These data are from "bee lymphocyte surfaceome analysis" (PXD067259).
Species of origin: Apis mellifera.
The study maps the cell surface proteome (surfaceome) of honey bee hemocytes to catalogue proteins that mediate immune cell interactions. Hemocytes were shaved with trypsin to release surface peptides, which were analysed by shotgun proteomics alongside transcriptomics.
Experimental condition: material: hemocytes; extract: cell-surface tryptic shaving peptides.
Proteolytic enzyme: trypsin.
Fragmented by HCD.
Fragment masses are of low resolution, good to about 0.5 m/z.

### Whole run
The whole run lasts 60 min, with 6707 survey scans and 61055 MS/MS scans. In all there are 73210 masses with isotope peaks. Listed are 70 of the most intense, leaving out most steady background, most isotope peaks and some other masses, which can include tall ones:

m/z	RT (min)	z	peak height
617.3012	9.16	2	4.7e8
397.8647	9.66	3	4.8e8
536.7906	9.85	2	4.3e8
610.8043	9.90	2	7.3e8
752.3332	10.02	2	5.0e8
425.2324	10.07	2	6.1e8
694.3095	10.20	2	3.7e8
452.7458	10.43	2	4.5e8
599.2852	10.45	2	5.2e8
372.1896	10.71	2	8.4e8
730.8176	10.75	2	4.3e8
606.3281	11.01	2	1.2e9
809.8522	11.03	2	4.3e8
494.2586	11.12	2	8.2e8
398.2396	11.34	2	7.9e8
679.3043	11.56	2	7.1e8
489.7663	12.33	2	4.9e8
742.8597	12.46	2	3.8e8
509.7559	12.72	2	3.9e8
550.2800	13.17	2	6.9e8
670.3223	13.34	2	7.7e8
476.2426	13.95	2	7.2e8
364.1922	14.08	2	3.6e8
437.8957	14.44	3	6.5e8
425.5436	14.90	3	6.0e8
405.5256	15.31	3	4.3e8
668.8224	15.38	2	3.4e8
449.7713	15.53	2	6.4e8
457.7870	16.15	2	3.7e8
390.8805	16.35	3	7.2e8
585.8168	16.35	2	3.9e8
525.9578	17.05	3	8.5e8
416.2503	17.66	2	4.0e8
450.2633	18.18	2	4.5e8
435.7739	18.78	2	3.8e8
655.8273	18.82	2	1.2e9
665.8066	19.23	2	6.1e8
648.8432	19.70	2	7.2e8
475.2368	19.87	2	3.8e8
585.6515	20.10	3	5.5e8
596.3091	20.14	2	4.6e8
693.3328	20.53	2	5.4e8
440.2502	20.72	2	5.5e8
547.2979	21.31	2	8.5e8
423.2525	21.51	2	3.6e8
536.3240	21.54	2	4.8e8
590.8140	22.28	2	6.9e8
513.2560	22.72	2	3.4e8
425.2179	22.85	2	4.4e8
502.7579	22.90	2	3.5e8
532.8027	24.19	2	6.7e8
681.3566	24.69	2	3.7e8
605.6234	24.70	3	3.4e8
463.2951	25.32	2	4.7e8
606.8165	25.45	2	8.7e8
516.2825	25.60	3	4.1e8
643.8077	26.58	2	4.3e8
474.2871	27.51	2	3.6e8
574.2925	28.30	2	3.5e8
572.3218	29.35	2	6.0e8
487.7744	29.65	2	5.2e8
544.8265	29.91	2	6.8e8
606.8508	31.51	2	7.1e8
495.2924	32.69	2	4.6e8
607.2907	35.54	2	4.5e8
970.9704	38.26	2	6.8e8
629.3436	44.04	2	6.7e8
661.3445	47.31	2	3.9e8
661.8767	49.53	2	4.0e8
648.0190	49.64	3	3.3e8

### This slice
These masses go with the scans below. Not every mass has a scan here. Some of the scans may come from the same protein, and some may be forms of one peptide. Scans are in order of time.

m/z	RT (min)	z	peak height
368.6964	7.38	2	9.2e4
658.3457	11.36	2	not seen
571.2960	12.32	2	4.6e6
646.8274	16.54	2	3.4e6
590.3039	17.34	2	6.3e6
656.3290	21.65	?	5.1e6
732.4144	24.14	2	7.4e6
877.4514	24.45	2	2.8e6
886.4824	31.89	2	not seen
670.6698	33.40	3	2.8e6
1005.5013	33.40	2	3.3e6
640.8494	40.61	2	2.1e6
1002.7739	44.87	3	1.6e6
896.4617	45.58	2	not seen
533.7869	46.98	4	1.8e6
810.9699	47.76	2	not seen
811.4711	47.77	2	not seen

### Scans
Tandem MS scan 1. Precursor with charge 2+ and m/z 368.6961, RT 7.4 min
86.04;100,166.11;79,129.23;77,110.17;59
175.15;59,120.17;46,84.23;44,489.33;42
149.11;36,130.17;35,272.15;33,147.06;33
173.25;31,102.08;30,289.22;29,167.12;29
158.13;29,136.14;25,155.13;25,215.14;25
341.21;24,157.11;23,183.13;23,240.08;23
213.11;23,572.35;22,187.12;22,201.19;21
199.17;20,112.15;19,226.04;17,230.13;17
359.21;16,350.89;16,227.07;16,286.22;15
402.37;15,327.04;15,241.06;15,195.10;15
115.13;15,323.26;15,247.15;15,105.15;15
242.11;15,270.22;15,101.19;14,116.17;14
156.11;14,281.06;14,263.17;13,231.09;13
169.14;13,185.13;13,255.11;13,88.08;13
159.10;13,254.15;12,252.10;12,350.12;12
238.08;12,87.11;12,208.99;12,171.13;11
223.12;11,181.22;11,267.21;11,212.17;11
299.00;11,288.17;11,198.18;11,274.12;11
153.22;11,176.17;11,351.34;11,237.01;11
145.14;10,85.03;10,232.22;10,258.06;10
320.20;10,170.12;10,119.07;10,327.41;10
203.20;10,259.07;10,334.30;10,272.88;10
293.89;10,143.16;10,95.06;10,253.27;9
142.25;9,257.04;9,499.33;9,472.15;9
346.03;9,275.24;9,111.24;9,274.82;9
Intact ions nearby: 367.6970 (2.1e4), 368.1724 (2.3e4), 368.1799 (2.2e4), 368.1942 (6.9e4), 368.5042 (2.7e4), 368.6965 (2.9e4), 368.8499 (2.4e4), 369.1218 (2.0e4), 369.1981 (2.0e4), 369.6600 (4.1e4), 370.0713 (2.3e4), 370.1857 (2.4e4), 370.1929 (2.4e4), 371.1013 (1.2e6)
Assignments: no assignments
Assignment: none found

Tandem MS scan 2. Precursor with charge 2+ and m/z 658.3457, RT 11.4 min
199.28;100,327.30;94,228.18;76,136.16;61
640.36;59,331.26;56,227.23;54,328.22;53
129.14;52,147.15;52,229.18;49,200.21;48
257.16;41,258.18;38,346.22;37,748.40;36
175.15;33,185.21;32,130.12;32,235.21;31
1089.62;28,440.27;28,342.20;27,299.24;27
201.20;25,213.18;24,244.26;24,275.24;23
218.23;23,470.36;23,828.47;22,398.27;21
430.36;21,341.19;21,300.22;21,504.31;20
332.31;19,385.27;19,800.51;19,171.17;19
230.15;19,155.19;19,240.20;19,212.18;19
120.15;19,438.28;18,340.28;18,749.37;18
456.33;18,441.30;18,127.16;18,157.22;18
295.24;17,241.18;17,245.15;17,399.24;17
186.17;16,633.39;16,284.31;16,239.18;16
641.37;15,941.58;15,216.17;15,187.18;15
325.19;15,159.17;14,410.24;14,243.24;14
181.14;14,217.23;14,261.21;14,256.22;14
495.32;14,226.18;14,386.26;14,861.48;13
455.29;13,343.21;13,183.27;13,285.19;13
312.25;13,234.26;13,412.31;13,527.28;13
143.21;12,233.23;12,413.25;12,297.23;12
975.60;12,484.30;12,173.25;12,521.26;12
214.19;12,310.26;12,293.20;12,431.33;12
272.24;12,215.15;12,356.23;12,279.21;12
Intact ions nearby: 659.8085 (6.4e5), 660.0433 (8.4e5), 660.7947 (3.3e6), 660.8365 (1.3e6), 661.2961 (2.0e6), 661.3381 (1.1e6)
Assignments: y1 +K = 147.15, y2 +Q = 275.24, y4 +TQ = 504.31, y5 +E = 633.39, y6 +D = 748.40, y7 +I = 861.48, y8 +N = 975.60, y9 +N = 1089.62, b2 +II = 227.23, b3 +N = 341.19, b4 +N = 455.29, y1-H2O = 129.14, y2-H2O = 257.16, y3-H2O = 385.27, b4-NH3 = 438.28, a2 = 199.28, y6 isotope = 749.37
Assignment: IINNIDETQQK
Probability correct: 0.99

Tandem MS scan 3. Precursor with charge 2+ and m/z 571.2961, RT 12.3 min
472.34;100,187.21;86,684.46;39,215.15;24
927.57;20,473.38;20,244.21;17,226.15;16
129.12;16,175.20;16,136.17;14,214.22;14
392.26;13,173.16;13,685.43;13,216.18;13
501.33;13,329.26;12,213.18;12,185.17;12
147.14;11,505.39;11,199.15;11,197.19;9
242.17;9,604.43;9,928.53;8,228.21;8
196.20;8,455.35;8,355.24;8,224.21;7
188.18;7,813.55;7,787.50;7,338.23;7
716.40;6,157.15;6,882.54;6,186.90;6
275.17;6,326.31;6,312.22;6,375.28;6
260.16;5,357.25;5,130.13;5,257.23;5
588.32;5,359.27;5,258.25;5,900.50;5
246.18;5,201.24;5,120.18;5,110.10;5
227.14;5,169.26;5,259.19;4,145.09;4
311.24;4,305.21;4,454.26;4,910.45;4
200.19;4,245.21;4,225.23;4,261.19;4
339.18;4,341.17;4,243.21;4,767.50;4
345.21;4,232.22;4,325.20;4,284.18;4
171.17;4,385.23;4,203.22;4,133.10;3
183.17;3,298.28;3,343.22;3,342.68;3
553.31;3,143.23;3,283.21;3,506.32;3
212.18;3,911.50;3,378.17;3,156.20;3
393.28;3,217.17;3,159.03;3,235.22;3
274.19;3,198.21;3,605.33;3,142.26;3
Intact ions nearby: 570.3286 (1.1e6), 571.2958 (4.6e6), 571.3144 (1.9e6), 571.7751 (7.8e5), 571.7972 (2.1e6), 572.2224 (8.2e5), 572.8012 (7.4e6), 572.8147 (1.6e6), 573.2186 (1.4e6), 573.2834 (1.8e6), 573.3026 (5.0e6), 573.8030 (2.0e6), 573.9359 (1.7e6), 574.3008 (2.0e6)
Assignments: y1 +R = 175.20, y2 +V = 274.19, y3 +T = 375.28, y4 +P = 472.34, y6 +PD = 684.46, y7 +E = 813.55, y8 +N = 927.57, b2 +TL = 215.15, b3 +N = 329.26, b7 = 767.50, y1-H2O = 157.15, y2-NH3 = 257.23, y3-H2O = 357.25, y8-NH3 = 910.45, b2-H2O = 197.19, b3-H2O = 311.24, b3-NH3 = 312.22, a2 = 187.21, y4 isotope = 473.38, y6 isotope = 685.43, y8 isotope = 928.53
Assignment: TLNEPDPTVR
Probability correct: 0.99

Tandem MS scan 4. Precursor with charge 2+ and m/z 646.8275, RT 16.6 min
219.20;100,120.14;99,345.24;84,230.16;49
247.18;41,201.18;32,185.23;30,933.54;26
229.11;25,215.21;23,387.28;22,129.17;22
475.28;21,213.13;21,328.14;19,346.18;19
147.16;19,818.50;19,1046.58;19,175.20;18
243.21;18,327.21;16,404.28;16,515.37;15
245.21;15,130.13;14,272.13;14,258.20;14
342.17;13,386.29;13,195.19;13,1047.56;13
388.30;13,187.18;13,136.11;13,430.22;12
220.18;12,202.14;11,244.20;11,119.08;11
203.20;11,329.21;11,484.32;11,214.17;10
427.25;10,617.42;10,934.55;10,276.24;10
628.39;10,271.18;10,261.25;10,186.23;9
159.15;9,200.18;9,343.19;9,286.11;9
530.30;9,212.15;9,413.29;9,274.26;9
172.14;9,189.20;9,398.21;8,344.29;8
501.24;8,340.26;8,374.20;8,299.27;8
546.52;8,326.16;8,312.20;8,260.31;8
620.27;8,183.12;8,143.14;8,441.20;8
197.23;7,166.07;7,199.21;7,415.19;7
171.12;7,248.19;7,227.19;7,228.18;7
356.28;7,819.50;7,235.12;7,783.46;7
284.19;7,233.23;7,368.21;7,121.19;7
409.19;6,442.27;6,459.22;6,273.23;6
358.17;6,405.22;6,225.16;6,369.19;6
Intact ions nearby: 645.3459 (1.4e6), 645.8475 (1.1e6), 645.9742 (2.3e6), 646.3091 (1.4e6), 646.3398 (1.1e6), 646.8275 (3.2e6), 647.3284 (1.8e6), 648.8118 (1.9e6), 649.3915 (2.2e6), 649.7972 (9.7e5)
Assignments: y1 +K = 147.16, y2 +E = 276.24, y3 +Q = 404.28, y6 +AAA = 617.42, y9 +DSN = 933.54, y10 +I = 1046.58, b2 +FV = 247.18, y1-H2O = 129.17, y2-H2O = 258.20, y3-H2O = 386.29, y3-NH3 = 387.28, b2-H2O = 229.11, a2 = 219.20, y4 or b4 = 475.28, y8 or b8 = 818.50, y9 isotope = 934.55, y10 isotope = 1047.56
Assignment: FVIDSNAAAQEK
Probability correct: 0.99

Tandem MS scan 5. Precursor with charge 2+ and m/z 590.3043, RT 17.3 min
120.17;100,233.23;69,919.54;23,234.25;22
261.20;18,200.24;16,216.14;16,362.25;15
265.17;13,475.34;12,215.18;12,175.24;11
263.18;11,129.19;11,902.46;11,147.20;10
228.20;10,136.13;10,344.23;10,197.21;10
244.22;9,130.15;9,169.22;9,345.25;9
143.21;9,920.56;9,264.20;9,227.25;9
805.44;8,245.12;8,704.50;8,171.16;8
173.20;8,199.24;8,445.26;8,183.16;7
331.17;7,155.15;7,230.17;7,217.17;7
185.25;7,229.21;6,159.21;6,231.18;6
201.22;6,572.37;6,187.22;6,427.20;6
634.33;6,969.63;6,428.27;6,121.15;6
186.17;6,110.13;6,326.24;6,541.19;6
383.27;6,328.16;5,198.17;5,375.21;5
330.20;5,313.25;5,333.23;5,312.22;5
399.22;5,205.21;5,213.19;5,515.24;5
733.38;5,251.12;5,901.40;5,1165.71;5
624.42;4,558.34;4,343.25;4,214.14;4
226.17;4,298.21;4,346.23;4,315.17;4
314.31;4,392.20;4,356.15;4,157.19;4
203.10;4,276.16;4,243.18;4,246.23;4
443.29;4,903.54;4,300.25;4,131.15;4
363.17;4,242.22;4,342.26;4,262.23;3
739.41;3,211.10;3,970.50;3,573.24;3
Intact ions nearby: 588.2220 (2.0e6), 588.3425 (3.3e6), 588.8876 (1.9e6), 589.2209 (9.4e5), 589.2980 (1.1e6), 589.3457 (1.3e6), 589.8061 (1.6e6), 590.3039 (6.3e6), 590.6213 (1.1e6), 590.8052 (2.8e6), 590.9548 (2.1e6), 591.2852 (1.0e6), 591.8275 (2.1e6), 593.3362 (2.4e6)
Assignments: y1 +K = 147.20, y3 +QS = 362.25, y4 +L = 475.34, y6 +ND = 704.50, y7 +T = 805.44, y8 +N = 919.54, b2 +FL = 261.20, b3 +N = 375.21, y1-H2O = 129.19, y2-H2O = 216.14, y3-H2O = 344.23, y8-H2O = 901.40, y8-NH3 = 902.46, b2-H2O = 243.18, b2-NH3 = 244.22, a2 = 233.23, y3 isotope = 363.17, y8-NH3 isotope = 903.54, y8 isotope = 920.56
Assignment: FLNTNDLQSK
Probability correct: 0.99

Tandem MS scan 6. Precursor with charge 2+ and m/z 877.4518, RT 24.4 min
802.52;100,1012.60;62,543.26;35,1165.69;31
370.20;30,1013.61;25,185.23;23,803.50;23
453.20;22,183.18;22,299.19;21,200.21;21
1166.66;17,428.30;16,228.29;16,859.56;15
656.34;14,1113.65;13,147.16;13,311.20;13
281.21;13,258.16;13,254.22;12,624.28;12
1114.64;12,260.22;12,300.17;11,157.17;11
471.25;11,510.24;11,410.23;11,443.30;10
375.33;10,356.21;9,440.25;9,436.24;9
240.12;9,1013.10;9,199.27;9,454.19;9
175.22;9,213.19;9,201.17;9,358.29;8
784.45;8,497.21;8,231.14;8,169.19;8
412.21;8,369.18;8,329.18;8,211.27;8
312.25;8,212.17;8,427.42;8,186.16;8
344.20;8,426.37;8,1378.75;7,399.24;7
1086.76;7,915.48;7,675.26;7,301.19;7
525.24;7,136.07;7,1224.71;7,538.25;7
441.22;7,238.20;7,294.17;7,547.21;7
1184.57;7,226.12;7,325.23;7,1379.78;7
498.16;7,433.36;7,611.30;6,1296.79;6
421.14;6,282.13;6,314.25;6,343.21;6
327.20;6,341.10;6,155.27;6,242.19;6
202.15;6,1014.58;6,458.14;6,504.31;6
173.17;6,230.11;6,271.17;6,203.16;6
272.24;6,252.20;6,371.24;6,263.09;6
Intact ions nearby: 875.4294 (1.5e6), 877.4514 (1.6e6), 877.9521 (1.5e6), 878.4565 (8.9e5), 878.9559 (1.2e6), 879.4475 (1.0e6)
Assignments: y1 +K = 147.16, y2 +I = 260.22, y3 +D = 375.33, y4 +E = 504.31, y7 +PSN = 802.52, y8 +I = 915.48, y9 +P = 1012.60, y10 +T = 1113.65, y11 +A = 1184.57, b4 = 369.18, y2-H2O = 242.19, y3-NH3 = 358.29, y7-H2O = 784.45, b2-H2O = 183.18, b3-H2O = 254.22, b7-NH3 = 624.28, a2 = 173.17, a5 = 428.30, y7 isotope = 803.50, y10 isotope = 1114.64
Assignment: LSAPSNATPIPSNEDIK
Probability correct: 0.99

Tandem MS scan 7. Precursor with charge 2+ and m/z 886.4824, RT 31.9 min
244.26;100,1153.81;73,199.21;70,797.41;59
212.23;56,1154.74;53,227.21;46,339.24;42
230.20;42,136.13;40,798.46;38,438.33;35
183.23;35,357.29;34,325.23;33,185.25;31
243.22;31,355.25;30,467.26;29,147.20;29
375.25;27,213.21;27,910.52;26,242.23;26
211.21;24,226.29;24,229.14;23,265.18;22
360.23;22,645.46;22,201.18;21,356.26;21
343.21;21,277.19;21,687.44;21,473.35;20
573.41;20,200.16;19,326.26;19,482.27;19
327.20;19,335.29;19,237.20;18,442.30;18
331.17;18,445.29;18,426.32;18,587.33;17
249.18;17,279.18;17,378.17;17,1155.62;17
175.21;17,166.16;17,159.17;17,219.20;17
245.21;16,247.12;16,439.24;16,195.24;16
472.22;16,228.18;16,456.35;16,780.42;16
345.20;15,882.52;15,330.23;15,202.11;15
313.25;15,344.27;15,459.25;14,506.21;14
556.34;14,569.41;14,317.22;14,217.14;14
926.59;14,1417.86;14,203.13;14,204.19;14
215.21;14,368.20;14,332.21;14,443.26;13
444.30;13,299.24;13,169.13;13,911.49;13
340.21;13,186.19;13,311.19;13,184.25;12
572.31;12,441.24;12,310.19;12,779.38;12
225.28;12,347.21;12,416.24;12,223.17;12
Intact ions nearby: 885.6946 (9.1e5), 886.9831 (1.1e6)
Assignments: y1 +K = 147.20, y2 +P = 244.26, y3 +I = 357.29, y5 +TD = 573.41, y7 +GG = 687.44, y11 = 1153.81, y13 +TY = 1417.86, b2 +LL = 227.21, b3 +Q = 355.25, b4 +T = 456.35, y3-H2O = 339.24, y5-NH3 = 556.34, b4-H2O = 438.33, a2 = 199.21, y4 or y9^2+ = 472.22, immonium Y = 136.13, y11 isotope = 1154.74
Assignment: LLQTYPLQQGGTDIPK
Probability correct: 0.99

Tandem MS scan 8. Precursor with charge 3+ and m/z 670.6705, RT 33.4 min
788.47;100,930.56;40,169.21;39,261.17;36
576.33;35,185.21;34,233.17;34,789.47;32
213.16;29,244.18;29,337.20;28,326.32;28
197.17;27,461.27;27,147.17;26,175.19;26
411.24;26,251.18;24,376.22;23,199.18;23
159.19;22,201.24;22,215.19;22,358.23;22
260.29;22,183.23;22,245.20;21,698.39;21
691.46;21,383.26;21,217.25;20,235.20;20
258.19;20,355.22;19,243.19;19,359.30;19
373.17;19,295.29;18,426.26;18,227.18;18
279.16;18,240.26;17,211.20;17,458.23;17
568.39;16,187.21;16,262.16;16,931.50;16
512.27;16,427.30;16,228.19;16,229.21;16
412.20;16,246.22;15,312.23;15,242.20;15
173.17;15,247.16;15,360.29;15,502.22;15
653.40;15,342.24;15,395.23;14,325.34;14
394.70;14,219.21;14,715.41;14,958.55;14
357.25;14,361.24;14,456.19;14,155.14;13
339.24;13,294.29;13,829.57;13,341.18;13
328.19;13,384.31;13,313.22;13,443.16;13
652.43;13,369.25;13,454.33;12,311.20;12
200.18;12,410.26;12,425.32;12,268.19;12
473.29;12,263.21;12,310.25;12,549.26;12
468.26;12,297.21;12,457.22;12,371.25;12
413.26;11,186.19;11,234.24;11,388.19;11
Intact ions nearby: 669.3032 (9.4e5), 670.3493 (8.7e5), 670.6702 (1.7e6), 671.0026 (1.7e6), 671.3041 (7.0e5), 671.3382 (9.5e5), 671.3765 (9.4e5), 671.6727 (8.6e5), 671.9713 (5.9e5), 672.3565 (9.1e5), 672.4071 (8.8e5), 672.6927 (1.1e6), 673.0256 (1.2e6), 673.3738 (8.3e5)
Assignments: y1 +R = 175.19, y4 +TNA = 461.27, y5 +D = 576.33, y6 +D = 691.46, y7 +P = 788.47, y9 +AV = 958.55, b3 +LMQ = 373.17, b4 +E = 502.22, b6 +PV = 698.39, y7 isotope = 789.47
Assignment: LMQEPVPGISAVPDDTNAR
Probability correct: 0.99

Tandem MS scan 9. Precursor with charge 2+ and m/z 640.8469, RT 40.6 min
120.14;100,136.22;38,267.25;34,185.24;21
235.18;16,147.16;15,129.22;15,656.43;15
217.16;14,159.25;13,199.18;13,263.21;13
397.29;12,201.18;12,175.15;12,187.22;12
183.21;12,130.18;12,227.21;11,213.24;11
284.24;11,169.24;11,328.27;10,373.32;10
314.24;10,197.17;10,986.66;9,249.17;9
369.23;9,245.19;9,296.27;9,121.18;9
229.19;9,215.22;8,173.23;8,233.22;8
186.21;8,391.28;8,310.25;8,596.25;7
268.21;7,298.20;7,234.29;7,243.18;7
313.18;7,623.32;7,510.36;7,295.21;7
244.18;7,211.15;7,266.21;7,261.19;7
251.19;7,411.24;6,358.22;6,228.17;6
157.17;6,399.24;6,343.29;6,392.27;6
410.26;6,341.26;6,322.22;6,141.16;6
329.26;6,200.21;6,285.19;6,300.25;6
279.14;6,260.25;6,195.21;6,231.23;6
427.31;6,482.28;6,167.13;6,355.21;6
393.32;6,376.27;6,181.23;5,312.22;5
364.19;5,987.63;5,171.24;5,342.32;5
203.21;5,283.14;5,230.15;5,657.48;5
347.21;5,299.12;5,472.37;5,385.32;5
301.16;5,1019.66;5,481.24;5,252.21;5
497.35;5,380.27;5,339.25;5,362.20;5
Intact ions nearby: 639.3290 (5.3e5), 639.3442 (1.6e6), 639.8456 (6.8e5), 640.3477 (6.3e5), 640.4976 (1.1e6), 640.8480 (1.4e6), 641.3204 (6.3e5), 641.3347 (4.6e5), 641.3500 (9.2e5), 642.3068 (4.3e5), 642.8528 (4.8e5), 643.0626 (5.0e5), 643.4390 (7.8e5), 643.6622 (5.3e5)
Assignments: y1 +K = 147.16, y2 +L = 260.25, y3 +L = 373.32, y4 +V = 472.37, y6 +PS = 656.43, y9 +DTN = 986.66, b2 +FF = 295.21, b3 +D = 410.26, y1-H2O = 129.22, y2-NH3 = 243.18, a2 = 267.25, y6 isotope = 657.48, y9 isotope = 987.63
Assignment: FFDTNPSVLLK
Probability correct: 0.99

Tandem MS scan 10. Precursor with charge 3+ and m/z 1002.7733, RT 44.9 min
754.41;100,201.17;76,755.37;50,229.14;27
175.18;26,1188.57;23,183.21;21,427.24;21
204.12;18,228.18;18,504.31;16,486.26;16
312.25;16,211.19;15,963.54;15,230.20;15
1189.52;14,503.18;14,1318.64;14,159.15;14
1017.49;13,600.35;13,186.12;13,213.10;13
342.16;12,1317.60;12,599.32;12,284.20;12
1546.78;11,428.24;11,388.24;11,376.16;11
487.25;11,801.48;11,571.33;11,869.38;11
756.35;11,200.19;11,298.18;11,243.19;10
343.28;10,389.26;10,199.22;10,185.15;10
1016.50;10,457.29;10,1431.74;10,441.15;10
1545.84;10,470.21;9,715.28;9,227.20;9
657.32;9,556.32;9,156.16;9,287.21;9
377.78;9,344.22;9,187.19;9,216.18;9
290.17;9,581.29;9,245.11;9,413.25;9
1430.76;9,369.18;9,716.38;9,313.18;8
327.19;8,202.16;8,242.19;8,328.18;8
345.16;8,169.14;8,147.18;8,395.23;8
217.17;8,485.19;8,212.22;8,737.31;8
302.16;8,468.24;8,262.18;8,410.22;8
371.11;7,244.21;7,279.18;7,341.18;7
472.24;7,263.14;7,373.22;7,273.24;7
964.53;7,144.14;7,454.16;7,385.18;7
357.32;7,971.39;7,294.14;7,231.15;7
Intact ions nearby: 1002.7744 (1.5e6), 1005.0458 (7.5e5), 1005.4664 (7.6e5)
Assignments: y1 +R = 175.18, y2 +D = 290.17, y3 +H = 427.24, y4 +E = 556.32, y5 +T = 657.32, y6 +P = 754.41, y6^2+ = 377.78, y7 +D = 869.38, y8 +F = 1016.50, y10 +GD = 1188.57, y11 +E = 1317.60, y12 +L = 1430.76, y13 +D = 1545.84, y17^2+ = 1017.49, b2 +EV = 229.14, y2-NH3 = 273.24, y3-NH3 = 410.22, y6-NH3 = 737.31, b2-H2O = 211.19, b3-H2O = 312.25, b4-H2O = 369.18, b6-NH3 = 599.32, a2 = 201.17, a3 = 302.16, y6 isotope = 755.37, y10 isotope = 1189.52, y12 isotope = 1431.74, y13 isotope = 1546.78
Assignment: EVTGNDDIQFNNLDLEGDFDPTEHDR at M+1
Probability correct: 0.95

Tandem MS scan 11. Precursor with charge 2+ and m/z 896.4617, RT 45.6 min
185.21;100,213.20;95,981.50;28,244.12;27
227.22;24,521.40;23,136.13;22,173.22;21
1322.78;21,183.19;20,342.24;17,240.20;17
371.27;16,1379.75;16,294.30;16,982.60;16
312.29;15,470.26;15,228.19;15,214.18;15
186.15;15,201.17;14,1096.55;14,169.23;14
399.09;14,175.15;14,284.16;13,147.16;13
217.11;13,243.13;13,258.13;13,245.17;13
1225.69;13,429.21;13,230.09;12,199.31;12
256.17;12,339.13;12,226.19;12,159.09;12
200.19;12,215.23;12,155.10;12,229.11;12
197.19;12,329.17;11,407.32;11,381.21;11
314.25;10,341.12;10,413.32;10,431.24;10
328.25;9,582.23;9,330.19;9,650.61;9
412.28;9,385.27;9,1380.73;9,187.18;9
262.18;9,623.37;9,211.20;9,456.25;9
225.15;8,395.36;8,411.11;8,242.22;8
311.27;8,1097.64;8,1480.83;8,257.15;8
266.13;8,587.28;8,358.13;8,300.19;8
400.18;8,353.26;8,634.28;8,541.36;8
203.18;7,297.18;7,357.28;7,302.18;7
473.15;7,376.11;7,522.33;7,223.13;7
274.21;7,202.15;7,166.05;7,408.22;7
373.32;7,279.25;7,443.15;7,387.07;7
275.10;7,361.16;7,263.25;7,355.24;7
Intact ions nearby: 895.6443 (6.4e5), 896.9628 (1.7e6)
Assignments: y1 +K = 147.16, y3 +LF = 407.32, y5 +GG = 521.40, y9 = 981.50, y10 +D = 1096.55, y11 +E = 1225.69, y12 +P = 1322.78, y13 +G = 1379.75, b2 +VI = 213.20, b3 +V = 312.29, b4 +T = 413.32, b5 +G = 470.26, b4-H2O = 395.36, a2 = 185.21, a4 = 385.27, b3-H2O or y2 = 294.30, y5 isotope = 522.33, y9 isotope = 982.60, y10 isotope = 1097.64, y13 isotope = 1380.73
Assignment: VIVTGPEDSPFEGGLFK
Probability correct: 0.99

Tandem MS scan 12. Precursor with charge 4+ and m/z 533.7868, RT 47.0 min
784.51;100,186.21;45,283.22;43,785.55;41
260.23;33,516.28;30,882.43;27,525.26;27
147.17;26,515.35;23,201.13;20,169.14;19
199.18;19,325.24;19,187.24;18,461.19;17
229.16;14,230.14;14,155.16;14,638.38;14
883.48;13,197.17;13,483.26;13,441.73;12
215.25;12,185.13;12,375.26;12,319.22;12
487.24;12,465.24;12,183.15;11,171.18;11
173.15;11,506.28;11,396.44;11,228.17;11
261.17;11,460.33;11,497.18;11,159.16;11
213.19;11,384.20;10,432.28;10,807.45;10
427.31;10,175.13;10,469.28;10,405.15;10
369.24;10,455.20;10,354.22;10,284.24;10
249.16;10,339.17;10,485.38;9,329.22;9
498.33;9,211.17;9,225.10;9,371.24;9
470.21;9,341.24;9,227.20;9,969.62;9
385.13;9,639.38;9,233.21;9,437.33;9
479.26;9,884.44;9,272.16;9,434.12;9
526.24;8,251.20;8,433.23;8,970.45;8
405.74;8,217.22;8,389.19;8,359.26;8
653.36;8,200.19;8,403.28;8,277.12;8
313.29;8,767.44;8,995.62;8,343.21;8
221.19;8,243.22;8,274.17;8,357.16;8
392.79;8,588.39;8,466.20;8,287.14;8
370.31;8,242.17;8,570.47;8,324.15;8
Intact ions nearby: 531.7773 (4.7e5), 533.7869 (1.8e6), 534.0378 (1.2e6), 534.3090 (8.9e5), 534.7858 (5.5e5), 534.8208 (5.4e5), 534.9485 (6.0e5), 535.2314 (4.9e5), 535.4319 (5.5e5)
Assignments: no assignments
Assignment: no reliable match

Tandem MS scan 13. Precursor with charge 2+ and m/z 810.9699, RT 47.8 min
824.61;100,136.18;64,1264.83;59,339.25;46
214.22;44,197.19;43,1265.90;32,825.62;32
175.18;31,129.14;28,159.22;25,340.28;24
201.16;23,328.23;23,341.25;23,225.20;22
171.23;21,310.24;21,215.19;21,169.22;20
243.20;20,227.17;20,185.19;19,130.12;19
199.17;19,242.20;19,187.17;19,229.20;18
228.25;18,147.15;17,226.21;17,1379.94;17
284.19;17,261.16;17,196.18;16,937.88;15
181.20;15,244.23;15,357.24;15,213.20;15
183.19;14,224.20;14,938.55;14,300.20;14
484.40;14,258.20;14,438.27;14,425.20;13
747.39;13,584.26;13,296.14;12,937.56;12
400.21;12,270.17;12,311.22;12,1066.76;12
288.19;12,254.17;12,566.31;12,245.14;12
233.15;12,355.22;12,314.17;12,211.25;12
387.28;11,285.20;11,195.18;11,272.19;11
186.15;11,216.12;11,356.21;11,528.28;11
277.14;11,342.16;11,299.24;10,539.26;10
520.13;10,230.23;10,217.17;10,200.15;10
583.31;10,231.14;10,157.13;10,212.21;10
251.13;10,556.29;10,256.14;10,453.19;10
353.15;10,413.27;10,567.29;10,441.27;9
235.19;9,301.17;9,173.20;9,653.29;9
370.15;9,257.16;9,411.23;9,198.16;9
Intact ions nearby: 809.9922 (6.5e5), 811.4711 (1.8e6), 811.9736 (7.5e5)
Assignments: y1 +R = 175.18, y3 +IV = 387.28, y7 = 824.61, y8 +I = 937.56, y9 +E = 1066.76, y11 +PT = 1264.83, y12 +D = 1379.94, b2 +QI = 242.20, b3 +D = 357.24, y1-H2O = 157.13, y2-H2O = 256.14, b2-H2O = 224.20, b2-NH3 = 225.20, b3-H2O = 339.25, a2 = 214.22, y7 isotope = 825.62, y11 isotope = 1265.90
Assignment: QIDPTEIPIQVIVR
Probability correct: 0.99

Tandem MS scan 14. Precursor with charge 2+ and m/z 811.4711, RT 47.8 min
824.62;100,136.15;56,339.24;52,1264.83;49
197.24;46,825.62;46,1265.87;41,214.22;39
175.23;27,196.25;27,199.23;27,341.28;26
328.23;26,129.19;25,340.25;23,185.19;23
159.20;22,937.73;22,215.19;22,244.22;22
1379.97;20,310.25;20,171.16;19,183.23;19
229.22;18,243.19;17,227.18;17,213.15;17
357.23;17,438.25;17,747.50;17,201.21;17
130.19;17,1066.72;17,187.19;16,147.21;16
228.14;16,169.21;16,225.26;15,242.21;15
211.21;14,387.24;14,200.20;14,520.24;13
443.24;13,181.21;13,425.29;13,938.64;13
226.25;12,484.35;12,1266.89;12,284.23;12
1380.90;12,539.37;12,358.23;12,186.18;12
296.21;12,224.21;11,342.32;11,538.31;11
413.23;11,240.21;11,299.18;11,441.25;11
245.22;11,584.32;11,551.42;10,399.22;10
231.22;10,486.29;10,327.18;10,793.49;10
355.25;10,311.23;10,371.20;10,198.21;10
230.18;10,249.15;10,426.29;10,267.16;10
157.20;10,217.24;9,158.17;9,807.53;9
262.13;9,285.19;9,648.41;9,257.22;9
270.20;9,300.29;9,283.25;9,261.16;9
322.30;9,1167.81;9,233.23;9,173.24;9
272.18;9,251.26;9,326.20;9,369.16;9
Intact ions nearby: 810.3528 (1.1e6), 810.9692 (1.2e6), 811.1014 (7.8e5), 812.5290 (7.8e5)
Assignments: y1 +R = 175.23, y3 +IV = 387.24, y4 +V = 486.29, y7 +PIQ = 824.62, y8 +I = 937.73, y9 +E = 1066.72, y10 +T = 1167.81, y11 +P = 1264.83, y12 +D = 1379.97, b2 +QI = 242.21, b3 +D = 357.23, y1-H2O = 157.20, y2-NH3 = 257.22, b2-H2O = 224.21, b2-NH3 = 225.26, b3-H2O = 339.24, b5-NH3 = 538.31, a2 = 214.22, y7 isotope = 825.62, y8 isotope = 938.64, y11 isotope = 1265.87, y12 isotope = 1380.90
Assignment: QIDPTEIPIQVIVR at M+1
Probability correct: 0.99

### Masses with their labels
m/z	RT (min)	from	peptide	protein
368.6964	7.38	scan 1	no label	-
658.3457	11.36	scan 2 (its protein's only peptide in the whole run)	IINNIDETQQK	Protein KRI1 homolog (A0A7M7MW33) (rests on one peptide)
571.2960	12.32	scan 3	TLNEPDPTVR	Protein mini spindles isoform X1 (A0A7M7R580)
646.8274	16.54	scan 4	FVIDSNAAAQEK	Protein mini spindles isoform X1 (A0A7M7R580)
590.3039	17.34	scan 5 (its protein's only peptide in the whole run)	FLNTNDLQSK	Serine hydrolase-like protein 2 isoform X1 (A0A7M7GXG8) (rests on one peptide)
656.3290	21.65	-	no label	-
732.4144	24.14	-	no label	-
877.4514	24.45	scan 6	LSAPSNATPIPSNEDIK	Protein mini spindles isoform X1 (A0A7M7R580)
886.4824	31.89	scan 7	LLQTYPLQQGGTDIPK	Protein mini spindles isoform X1 (A0A7M7R580)
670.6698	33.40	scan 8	LMQEPVPGISAVPDDTNAR	Ubiquitin-conjugating enzyme E2 N (A0A7M7R6W6)
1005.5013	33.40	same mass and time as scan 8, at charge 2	LMQEPVPGISAVPDDTNAR	Ubiquitin-conjugating enzyme E2 N (A0A7M7R6W6)
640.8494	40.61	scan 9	FFDTNPSVLLK	Protein mini spindles isoform X1 (A0A7M7R580)
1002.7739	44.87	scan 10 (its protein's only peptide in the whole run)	EVTGNDDIQFNNLDLEGDFDPTEHDR at M+1	Protein KRI1 homolog (A0A7M7MW33) (rests on one peptide)
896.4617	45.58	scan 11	VIVTGPEDSPFEGGLFK	Ubiquitin-conjugating enzyme E2 N (A0A7M7R6W6)
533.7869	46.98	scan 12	no label	-
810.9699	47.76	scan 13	QIDPTEIPIQVIVR	Protein mini spindles isoform X1 (A0A7M7R580)
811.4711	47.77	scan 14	QIDPTEIPIQVIVR at M+1	Protein mini spindles isoform X1 (A0A7M7R580)

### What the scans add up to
- Scans 2 and 10: 2 peptides of Protein KRI1 homolog (LOC724948, A0A7M7MW33). These scans cover residues 364-389 and 656-666 of its 797 residues.
- Scans 3, 4, 6, 7, 9, 13 and 14: 6 peptides of Protein mini spindles isoform X1 (LOC409359, A0A7M7R580). These scans cover residues 56-67, 447-456, 618-631, 1226-1236, 1412-1428 and 1637-1652 of its 1985 residues.
- Scans 8 and 11: 2 peptides of Ubiquitin-conjugating enzyme E2 N (409386, A0A7M7R6W6). These scans cover residues 15-33 and 37-53 of its 151 residues.